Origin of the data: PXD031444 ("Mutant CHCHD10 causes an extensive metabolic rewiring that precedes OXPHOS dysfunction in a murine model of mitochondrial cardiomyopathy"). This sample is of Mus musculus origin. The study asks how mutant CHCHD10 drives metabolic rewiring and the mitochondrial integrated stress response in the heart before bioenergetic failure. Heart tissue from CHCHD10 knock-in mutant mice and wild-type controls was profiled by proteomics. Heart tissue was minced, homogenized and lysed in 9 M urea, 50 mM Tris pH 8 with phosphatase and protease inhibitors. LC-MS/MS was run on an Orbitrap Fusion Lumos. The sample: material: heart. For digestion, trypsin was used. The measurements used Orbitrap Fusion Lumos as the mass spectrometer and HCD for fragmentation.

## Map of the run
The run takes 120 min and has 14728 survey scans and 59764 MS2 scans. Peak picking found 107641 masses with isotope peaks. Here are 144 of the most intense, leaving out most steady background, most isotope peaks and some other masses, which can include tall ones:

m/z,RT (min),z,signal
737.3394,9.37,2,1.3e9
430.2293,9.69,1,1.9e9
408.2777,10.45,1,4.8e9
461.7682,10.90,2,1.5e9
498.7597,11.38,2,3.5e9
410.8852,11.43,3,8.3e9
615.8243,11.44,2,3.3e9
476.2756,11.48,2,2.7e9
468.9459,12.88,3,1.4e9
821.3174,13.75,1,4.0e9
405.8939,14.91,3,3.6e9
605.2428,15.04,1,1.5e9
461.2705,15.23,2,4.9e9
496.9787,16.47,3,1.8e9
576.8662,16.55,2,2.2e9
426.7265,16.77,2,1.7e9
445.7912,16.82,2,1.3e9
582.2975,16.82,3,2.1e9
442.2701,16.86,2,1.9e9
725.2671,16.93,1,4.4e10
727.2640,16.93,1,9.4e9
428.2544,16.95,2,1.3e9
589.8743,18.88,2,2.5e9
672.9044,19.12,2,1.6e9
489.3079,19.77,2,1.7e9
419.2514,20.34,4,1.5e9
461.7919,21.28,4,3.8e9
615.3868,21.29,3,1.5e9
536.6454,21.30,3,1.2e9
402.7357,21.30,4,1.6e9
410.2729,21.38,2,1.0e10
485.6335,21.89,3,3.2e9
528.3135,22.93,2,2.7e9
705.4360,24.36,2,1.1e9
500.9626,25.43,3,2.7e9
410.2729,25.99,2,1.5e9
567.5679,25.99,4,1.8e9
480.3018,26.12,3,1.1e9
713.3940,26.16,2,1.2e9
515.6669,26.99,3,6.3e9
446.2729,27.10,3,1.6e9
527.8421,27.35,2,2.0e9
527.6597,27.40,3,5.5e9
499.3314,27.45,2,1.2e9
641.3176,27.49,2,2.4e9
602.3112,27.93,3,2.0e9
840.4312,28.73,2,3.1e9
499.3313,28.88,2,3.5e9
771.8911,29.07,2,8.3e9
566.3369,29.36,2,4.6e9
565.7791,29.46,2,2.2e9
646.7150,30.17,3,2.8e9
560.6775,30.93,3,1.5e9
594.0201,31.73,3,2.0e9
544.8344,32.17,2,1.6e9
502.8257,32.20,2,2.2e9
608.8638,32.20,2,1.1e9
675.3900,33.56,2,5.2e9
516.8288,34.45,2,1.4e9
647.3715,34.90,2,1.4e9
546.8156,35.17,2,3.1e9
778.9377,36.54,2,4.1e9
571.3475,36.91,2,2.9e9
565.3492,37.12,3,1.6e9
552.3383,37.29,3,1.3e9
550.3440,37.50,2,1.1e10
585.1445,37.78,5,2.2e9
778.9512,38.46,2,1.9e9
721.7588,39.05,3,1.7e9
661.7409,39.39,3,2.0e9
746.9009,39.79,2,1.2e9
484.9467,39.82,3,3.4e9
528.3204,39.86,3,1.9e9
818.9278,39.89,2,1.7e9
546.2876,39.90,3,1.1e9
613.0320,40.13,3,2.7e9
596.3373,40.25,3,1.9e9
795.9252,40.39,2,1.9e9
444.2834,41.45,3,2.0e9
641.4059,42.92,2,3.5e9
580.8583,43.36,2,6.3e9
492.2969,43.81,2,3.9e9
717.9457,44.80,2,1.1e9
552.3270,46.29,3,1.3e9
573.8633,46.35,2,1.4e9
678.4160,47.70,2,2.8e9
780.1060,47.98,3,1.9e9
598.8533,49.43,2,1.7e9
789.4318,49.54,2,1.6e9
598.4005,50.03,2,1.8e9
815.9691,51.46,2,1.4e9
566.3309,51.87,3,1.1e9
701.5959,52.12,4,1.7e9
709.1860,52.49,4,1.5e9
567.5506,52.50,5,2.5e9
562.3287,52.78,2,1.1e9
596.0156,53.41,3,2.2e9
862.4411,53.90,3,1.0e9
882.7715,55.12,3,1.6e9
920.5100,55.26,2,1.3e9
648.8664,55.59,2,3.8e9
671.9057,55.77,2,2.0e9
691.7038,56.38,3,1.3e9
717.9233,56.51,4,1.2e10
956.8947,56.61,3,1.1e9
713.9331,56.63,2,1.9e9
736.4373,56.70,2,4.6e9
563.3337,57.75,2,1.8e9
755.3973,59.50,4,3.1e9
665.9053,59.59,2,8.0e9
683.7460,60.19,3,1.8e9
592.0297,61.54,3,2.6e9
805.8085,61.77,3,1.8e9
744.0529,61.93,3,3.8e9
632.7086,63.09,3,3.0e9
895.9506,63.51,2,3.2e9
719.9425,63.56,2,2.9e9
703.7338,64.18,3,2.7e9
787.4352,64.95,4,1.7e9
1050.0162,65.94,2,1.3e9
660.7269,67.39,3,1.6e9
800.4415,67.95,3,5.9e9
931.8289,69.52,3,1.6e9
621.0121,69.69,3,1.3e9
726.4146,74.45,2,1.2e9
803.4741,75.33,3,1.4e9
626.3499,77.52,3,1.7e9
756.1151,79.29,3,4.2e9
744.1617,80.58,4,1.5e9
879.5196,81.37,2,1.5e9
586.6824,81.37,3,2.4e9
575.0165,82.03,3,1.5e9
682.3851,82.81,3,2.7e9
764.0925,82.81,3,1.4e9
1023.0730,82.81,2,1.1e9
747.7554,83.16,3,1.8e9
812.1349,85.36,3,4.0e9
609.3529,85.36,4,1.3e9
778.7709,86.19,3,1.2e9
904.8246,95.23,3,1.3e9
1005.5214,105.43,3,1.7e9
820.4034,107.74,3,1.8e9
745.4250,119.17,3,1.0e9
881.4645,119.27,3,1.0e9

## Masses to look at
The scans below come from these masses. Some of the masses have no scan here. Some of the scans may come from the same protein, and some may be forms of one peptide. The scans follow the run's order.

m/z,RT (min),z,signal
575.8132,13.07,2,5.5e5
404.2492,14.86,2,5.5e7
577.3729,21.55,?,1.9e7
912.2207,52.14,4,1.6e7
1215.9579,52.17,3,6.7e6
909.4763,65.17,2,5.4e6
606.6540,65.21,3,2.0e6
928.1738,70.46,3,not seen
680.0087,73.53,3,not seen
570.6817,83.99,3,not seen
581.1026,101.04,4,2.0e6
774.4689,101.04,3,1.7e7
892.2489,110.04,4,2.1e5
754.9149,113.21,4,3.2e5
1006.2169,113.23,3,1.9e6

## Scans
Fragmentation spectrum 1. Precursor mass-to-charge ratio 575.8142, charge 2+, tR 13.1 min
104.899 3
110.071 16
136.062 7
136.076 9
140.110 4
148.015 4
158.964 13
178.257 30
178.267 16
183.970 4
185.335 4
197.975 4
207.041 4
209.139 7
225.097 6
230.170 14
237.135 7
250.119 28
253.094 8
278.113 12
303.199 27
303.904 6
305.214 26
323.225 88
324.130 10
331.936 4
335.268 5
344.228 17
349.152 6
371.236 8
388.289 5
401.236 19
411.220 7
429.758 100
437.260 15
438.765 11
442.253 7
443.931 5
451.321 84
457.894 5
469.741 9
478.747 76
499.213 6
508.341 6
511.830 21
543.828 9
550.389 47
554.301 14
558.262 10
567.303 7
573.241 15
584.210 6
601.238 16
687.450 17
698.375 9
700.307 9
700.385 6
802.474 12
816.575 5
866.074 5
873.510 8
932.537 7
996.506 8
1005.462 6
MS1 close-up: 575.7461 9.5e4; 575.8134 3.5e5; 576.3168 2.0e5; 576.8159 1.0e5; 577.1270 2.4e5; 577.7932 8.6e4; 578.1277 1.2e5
Fragment annotation: 451.321 -> y1 +K(tmtpro); 550.389 -> y2 +V; 687.450 -> y3 +H; 802.474 -> y4 +D; 873.510 -> y5 +A; 437.260 -> y5++; 278.113 -> b2 +NY; 349.152 -> b3 +A; 601.238 -> b5 +DH; 700.307 -> b6 +V; 584.210 -> b5-NH3; 250.119 -> a2; 573.241 -> a5; 567.303 -> p-NH3++; 324.130 -> internal-ADH; 110.071 -> H immonium; 136.076 -> Y immonium; 305.214 -> cleaved tag
Top candidate: NYADHVK(tmtpro), 98%

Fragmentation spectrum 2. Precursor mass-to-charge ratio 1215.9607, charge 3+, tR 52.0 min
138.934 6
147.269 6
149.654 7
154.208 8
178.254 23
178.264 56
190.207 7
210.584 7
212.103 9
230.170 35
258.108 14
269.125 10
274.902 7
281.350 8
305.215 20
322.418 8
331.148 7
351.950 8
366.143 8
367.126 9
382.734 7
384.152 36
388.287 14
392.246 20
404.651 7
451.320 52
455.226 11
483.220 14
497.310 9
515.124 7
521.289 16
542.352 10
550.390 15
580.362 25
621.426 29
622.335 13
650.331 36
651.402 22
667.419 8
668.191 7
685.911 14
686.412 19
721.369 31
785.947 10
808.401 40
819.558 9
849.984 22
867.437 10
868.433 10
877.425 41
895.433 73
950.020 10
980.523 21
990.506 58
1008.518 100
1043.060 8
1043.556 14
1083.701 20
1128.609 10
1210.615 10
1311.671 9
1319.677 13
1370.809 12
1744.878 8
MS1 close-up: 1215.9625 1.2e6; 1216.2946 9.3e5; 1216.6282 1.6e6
Fragment annotation: 451.320 -> y1 +K(tmtpro); 580.362 -> y2 +E; 651.402 -> y3 +A; 1083.701 -> y4 +K(tmtpro); 542.352 -> y4++; 1370.809 -> y7 +GTE; 685.911 -> y7++; 785.947 -> y9++ +AE; 849.984 -> y11++ +GA; 950.020 -> y13++ +AE; 1043.060 -> y15++ +GE; 1319.677 -> y21++; 392.246 -> b1 +(tmtpro)-S; 521.289 -> b2 +E; 650.331 -> b3 +E; 721.369 -> b4 +A; 808.401 -> b5 +S; 895.433 -> b6 +S; 1008.518 -> b7 +L; 877.425 -> b6-H2O; 990.506 -> b7-H2O; 622.335 -> a3; 867.437 -> a6; 980.523 -> a7; 212.103 -> internal-PN; 258.108 -> internal-AGE; 269.125 -> internal-PNG; 384.152 -> internal-PNGD; 483.220 -> internal-PNGDV; 305.215 -> cleaved tag; 686.412 -> y7++ iso1; 868.433 -> a6 iso1; 1043.556 -> y15++ iso1
Top candidate: (tmtpro)-SEEASSLPNGDVAGEAEGAAEGTEK(tmtpro)AEK(tmtpro), 99%

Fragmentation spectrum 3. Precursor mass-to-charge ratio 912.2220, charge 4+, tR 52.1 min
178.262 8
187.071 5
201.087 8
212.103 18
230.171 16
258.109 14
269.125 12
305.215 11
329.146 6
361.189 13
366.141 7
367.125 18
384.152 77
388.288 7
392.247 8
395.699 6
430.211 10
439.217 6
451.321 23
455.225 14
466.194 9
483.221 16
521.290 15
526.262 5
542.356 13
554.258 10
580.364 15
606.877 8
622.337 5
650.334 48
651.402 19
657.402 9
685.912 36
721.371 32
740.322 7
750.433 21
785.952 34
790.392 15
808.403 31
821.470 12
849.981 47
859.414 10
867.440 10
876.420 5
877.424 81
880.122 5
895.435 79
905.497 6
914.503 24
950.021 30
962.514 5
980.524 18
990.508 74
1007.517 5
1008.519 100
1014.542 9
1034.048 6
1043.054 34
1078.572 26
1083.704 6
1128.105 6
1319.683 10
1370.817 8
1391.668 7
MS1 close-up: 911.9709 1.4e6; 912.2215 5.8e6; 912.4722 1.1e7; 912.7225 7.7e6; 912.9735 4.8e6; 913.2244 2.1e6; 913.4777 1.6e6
The same neutral mass as scan 2, in a different charge state and at about the same time. Recurring here: that scan's y4++, y7, y7++, y9++, y11++, y13++, y15++ and y21++.
Fragment annotation: 451.321 -> y1 +K(tmtpro); 580.364 -> y2 +E; 651.402 -> y3 +A; 1083.704 -> y4 +K(tmtpro); 542.356 -> y4++; 606.877 -> y5++ +E; 657.402 -> y6++ +T; 1370.817 -> y7 +G; 685.912 -> y7++; 750.433 -> y8++ +E; 785.952 -> y9++ +A; 821.470 -> y10++ +A; 849.981 -> y11++ +G; 914.503 -> y12++ +E; 950.021 -> y13++ +A; 1014.542 -> y14++ +E; 1043.054 -> y15++ +G; 1078.572 -> y16++ +A; 1128.105 -> y17++ +V; 1319.683 -> y21++; 880.122 -> y21+++; 392.247 -> b1 +(tmtpro)-S; 521.290 -> b2 +E; 650.334 -> b3 +E; 721.371 -> b4 +A; 808.403 -> b5 +S; 895.435 -> b6 +S; 1008.519 -> b7 +L; 1391.668 -> b11; 905.497 -> y12-H2O++; 1034.048 -> y15-H2O++; 790.392 -> b5-H2O; 877.424 -> b6-H2O; 990.508 -> b7-H2O; 622.337 -> a3; 867.440 -> a6; 980.524 -> a7; 187.071 -> internal-GE; 201.087 -> internal-EA; 212.103 -> internal-PN; 258.109 -> internal-AGE; 269.125 -> internal-PNG; 329.146 -> internal-AGEA; 384.152 -> internal-PNGD; 483.221 -> internal-PNGDV; 554.258 -> internal-PNGDVA; 305.215 -> cleaved tag
Top candidate: (tmtpro)-SEEASSLPNGDVAGEAEGAAEGTEK(tmtpro)AEK(tmtpro), 99%

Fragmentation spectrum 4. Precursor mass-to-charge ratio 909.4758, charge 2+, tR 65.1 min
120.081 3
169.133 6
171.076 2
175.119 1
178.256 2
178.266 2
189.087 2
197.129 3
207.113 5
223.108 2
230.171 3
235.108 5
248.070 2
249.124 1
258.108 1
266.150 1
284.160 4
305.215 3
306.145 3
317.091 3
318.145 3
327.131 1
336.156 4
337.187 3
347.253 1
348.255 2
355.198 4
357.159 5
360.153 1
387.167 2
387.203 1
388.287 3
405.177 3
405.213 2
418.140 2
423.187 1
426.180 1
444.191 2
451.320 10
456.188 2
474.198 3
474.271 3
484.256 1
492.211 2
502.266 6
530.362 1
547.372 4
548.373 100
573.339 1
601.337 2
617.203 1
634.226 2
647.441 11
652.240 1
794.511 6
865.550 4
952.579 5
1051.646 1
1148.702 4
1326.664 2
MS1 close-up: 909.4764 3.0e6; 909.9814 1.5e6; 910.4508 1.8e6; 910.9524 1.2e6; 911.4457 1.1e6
Fragment annotation: 451.320 -> y1 +K(tmtpro); 548.373 -> y2 +P; 647.441 -> y3 +V; 794.511 -> y4 +F; 865.550 -> y5 +A; 952.579 -> y6 +S; 1051.646 -> y7 +V; 1148.702 -> y8 +P; 235.108 -> b2 +SF; 336.156 -> b3 +T; 423.187 -> b4 +S; 530.362 -> y2-H2O; 318.145 -> b3-H2O; 405.177 -> b4-H2O; 492.211 -> b5-H2O; 652.240 -> b6-H2O; 207.113 -> a2; 169.133 -> internal-PV-CO; 171.076 -> internal-TS-H2O; 189.087 -> internal-TS; 197.129 -> internal-PV; 248.070 -> internal-SC(cam); 249.124 -> internal-FT; 266.150 -> internal-PVS-H2O; 284.160 -> internal-PVS; 306.145 -> internal-SAF; 355.198 -> internal-PVSA; 357.159 -> internal-C(cam)PV; 405.213 -> internal-VSAF; 444.191 -> internal-SC(cam)PV; 502.266 -> internal-PVSAF; 601.337 -> internal-PVSAFV; 120.081 -> F immonium; 305.215 -> cleaved tag
Top candidate: SFTSSC(cam)PVSAFVPK(tmtpro), 99%

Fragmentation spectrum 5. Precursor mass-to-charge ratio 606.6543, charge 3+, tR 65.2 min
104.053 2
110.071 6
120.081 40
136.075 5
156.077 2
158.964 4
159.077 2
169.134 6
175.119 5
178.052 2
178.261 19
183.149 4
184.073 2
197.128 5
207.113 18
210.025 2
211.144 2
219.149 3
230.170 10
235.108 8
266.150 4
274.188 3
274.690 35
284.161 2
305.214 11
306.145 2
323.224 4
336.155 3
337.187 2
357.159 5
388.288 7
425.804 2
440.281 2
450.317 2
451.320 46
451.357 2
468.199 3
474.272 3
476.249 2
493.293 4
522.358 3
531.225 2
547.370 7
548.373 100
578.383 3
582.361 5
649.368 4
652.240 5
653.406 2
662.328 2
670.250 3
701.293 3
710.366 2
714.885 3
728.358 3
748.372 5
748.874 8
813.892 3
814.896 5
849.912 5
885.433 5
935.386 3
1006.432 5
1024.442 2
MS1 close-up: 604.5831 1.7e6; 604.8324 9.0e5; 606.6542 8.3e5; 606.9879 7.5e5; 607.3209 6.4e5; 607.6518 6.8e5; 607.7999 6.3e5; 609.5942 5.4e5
The same neutral mass as scan 4, in a different charge state and at about the same time. Recurring here: scan 4's b2, b3, y1 and y2.
Fragment annotation: 451.320 -> y1 +K(tmtpro); 548.373 -> y2 +P; 274.690 -> y2++; 235.108 -> b2 +SF; 336.155 -> b3 +T; 670.250 -> b6 +SSC(cam); 1024.442 -> b10; 652.240 -> b6-H2O; 935.386 -> b9-H2O; 1006.432 -> b10-H2O; 207.113 -> a2; 159.077 -> internal-SA; 169.134 -> internal-PV-CO; 197.128 -> internal-PV; 266.150 -> internal-PVS-H2O; 284.161 -> internal-PVS; 306.145 -> internal-SAF; 357.159 -> internal-C(cam)PV; 120.081 -> F immonium; 305.214 -> cleaved tag
Top candidate: SFTSSC(cam)PVSAFVPK(tmtpro), 65%

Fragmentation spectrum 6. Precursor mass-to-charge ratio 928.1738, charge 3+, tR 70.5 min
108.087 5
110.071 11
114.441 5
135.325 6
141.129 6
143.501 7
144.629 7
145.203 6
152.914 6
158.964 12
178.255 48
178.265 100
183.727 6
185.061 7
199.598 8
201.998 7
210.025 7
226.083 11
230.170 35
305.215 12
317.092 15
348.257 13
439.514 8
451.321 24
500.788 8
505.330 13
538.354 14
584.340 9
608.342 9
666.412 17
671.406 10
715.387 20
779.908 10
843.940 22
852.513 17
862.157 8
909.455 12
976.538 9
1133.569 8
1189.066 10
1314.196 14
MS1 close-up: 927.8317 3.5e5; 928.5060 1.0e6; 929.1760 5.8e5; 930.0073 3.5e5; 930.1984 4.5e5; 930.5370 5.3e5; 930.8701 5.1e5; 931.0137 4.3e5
Fragment annotation: 451.321 -> y1 +K(tmtpro); 538.354 -> y2 +S; 666.412 -> y3 +Q; 852.513 -> y5 +SV; 608.342 -> b5++; 715.387 -> b7++ +VD; 779.908 -> b8++ +E; 843.940 -> b9++ +Q; 909.455 -> b10++ +M; 305.215 -> cleaved tag
Top candidate: (tmtpro)-MSMK(tmtpro)EVDEQMLSVQSK(tmtpro), 99%

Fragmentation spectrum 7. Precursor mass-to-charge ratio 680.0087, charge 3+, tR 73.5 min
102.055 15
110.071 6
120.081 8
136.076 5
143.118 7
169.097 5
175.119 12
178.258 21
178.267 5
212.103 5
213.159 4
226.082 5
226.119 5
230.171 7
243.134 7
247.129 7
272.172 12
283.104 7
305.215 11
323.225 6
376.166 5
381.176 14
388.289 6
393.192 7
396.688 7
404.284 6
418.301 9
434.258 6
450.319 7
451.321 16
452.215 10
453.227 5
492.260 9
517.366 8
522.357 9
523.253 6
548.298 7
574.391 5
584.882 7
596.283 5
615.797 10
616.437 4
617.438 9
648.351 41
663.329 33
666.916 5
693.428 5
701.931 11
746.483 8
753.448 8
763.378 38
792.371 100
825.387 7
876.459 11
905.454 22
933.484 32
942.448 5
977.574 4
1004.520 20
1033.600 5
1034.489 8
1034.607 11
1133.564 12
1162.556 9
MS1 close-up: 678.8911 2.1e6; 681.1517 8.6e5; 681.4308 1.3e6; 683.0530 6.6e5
Fragment annotation: 175.119 -> y1 +R; 393.192 -> y3 +SM; 492.260 -> y4 +V; 648.351 -> y6 +GV; 763.378 -> y7 +D; 876.459 -> y8 +I; 933.484 -> y9 +G; 1004.520 -> y10 +A; 1133.564 -> y11 +E; 434.258 -> b1 +(tmtpro)-E; 548.298 -> b2 +N; 663.329 -> b3 +D; 792.371 -> b4 +E; 905.454 -> b5 +I; 1034.489 -> b6 +E; 1162.556 -> b8 +AG; 376.166 -> y3-NH3; 243.134 -> internal-EI; 102.055 -> E immonium; 305.215 -> cleaved tag
Top candidate: (tmtpro)-ENDEIEAGIDGVVSMR, 99%

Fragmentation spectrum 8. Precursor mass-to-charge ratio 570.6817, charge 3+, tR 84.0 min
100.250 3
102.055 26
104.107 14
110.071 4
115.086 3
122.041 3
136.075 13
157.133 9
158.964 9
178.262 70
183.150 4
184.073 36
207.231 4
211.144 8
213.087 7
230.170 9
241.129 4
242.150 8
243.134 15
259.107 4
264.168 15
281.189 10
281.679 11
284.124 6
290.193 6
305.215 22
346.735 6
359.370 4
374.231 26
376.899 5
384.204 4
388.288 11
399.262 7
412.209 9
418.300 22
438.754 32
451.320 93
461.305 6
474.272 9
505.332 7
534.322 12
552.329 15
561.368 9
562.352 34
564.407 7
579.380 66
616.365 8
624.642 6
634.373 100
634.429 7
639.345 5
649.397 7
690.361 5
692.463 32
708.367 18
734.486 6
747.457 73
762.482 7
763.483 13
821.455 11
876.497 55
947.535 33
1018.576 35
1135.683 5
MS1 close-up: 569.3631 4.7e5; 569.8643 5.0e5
Fragment annotation: 451.320 -> y1 +K(tmtpro); 579.380 -> y2 +Q; 290.193 -> y2++; 692.463 -> y3 +L; 346.735 -> y3++; 418.300 -> b1 +(tmtpro)-I; 505.332 -> b2 +S; 634.373 -> b3 +E; 747.457 -> b4 +L; 876.497 -> b5 +E; 947.535 -> b6 +A; 1018.576 -> b7 +A; 561.368 -> y2-H2O; 562.352 -> y2-NH3; 281.679 -> y2-NH3++; 616.365 -> b3-H2O; 242.150 -> internal-LQ; 243.134 -> internal-EL; 102.055 -> E immonium; 305.215 -> cleaved tag
Top candidate: (tmtpro)-ISELEAALQK(tmtpro), 99%

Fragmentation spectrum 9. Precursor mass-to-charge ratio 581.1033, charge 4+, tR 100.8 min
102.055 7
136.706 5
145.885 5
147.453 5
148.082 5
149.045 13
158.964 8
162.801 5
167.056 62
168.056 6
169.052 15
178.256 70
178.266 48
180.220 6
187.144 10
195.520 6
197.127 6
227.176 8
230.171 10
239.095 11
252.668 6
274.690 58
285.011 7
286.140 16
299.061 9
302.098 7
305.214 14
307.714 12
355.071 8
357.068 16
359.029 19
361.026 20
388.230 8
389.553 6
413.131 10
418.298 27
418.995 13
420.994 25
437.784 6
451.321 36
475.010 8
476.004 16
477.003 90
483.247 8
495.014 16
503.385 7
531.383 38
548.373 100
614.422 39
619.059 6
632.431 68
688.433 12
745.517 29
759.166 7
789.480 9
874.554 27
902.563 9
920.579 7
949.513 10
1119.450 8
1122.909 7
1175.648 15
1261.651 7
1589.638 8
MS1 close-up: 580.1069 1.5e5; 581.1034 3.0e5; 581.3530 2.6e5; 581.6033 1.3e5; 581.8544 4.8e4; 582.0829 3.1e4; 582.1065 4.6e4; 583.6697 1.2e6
Fragment annotation: 451.321 -> y1 +K(tmtpro); 548.373 -> y2 +P; 274.690 -> y2++; 920.579 -> y6; 418.298 -> b1 +(tmtpro)-I; 531.383 -> b2 +I; 632.431 -> b3 +T; 745.517 -> b4 +L; 874.554 -> b5 +E; 1175.648 -> b8 +EGD; 688.433 -> y4-H2O; 789.480 -> y5-H2O; 902.563 -> y6-H2O; 614.422 -> b3-H2O; 503.385 -> a2; 227.176 -> internal-LI; 286.140 -> internal-GDL; 302.098 -> internal-EGD; 102.055 -> E immonium; 305.214 -> cleaved tag
Top candidate: (tmtpro)-IITLEEGDLILTGTPK(tmtpro), 99%

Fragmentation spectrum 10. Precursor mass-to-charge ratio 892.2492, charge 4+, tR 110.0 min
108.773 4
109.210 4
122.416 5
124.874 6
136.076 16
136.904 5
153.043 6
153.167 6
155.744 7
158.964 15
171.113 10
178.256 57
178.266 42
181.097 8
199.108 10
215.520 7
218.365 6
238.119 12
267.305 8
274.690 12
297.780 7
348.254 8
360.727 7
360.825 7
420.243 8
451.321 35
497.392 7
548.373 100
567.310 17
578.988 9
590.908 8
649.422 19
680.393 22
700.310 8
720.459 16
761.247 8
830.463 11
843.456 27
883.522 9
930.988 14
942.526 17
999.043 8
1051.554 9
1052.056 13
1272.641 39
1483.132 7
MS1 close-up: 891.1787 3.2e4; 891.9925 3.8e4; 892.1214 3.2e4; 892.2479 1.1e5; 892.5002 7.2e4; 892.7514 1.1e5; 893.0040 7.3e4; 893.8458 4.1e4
Fragment annotation: no ion series assigned
Top candidate: unidentified

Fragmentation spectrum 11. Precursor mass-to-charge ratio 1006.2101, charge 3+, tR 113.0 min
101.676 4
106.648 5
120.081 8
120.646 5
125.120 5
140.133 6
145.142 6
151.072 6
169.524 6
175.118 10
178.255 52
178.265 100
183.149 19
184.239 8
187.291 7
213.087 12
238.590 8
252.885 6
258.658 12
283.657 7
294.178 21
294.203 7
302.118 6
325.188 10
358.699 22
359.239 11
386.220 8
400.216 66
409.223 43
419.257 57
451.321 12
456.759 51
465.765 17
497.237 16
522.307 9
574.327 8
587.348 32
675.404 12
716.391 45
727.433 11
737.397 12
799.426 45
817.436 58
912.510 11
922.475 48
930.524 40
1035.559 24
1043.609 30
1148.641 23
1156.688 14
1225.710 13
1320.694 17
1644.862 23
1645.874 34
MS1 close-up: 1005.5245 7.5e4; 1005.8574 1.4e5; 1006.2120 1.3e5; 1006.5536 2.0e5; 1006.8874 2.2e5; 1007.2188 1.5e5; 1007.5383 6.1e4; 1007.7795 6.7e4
Fragment annotation: 175.118 -> y1 +R; 359.239 -> y3 +LA; 574.327 -> y5 +SQ; 737.397 -> y6 +Y; 922.475 -> y8 +GQ; 1035.559 -> y9 +L; 1148.641 -> y10 +L; 1320.694 -> y12 +GD; 1644.862 -> y15 +PLN; 419.257 -> b1 +(tmtpro)-N; 587.348 -> b3 +PA; 716.391 -> b4 +E; 817.436 -> b5 +T; 930.524 -> b6 +L; 1043.609 -> b7 +L; 1156.688 -> b8 +L; 799.426 -> b5-H2O; 912.510 -> b6-H2O; 1225.710 -> b9-H2O; 325.188 -> internal-PLN; 400.216 -> internal-SQLA; 497.237 -> internal-PLNGD; 1645.874 -> y15 iso1
Top candidate: (tmtpro)-NPAETLLLSEPLNGDLLGQYSQLAR, 90%

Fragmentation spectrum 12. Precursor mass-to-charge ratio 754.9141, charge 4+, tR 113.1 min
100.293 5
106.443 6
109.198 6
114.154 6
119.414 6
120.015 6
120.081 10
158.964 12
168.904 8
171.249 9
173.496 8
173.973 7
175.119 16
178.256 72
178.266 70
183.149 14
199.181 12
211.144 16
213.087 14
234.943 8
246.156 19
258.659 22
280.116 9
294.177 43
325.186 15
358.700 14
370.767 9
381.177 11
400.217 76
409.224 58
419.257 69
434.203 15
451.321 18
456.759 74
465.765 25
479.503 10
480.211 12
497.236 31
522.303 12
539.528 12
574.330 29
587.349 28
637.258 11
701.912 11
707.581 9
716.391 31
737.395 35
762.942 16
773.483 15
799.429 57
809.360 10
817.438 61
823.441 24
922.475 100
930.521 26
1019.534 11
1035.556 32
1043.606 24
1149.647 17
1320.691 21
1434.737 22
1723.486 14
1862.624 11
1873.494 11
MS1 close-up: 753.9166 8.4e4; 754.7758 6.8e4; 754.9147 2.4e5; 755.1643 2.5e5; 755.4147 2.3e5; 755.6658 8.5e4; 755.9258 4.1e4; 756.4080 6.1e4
The same neutral mass as scan 11, in a different charge state and at about the same time. Shared peaks include that scan's b6, b7, y1, y5, y6, y8, y9 and y12.
Fragment annotation: 175.119 -> y1 +R; 246.156 -> y2 +A; 574.330 -> y5 +SQL; 737.395 -> y6 +Y; 922.475 -> y8 +GQ; 1035.556 -> y9 +L; 1320.691 -> y12 +GDL; 1434.737 -> y13 +N; 419.257 -> b1 +(tmtpro)-N; 587.349 -> b3 +PA; 716.391 -> b4 +E; 817.438 -> b5 +T; 930.521 -> b6 +L; 1043.606 -> b7 +L; 799.429 -> b5-H2O; 325.186 -> internal-PLN; 400.217 -> internal-SQLA; 497.236 -> internal-PLNGD
Top candidate: (tmtpro)-NPAETLLLSEPLNGDLLGQYSQLAR, 99%

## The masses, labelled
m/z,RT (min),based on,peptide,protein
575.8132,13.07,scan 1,NYADHVK(tmtpro),Fahd1
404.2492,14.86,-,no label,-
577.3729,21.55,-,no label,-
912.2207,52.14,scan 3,(tmtpro)-SEEASSLPNGDVAGEAEGAAEGTEK(tmtpro)AEK(tmtpro),Sh3bgr
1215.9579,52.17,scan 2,(tmtpro)-SEEASSLPNGDVAGEAEGAAEGTEK(tmtpro)AEK(tmtpro),Sh3bgr
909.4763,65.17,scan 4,SFTSSC(cam)PVSAFVPK(tmtpro),Fahd1
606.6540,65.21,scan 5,SFTSSC(cam)PVSAFVPK(tmtpro) (uncertain),"Fahd1, if the peptide is right"
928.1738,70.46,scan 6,(tmtpro)-MSMK(tmtpro)EVDEQMLSVQSK(tmtpro),Tubb4a
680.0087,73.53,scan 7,(tmtpro)-ENDEIEAGIDGVVSMR,Fahd1
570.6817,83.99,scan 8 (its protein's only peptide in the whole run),(tmtpro)-ISELEAALQK(tmtpro),Hook1 (rests on one peptide)
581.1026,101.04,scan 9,(tmtpro)-IITLEEGDLILTGTPK(tmtpro),Fahd1
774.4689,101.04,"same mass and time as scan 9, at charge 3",(tmtpro)-IITLEEGDLILTGTPK(tmtpro),Fahd1
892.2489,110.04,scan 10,no label,-
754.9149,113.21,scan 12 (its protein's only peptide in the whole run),(tmtpro)-NPAETLLLSEPLNGDLLGQYSQLAR,Nit1 (rests on one peptide)
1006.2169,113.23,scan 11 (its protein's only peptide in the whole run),(tmtpro)-NPAETLLLSEPLNGDLLGQYSQLAR,Nit1 (rests on one peptide)

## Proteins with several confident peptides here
- Scans 1, 4, 7 and 9: 4 peptides of Oxaloacetate tautomerase FAHD1, mitochondrial (Fahd1, Q8R0F8). These scans cover residues 23-29, 121-134, 176-191 and 198-213 of its 221 residues. Scan 5 may belong here too.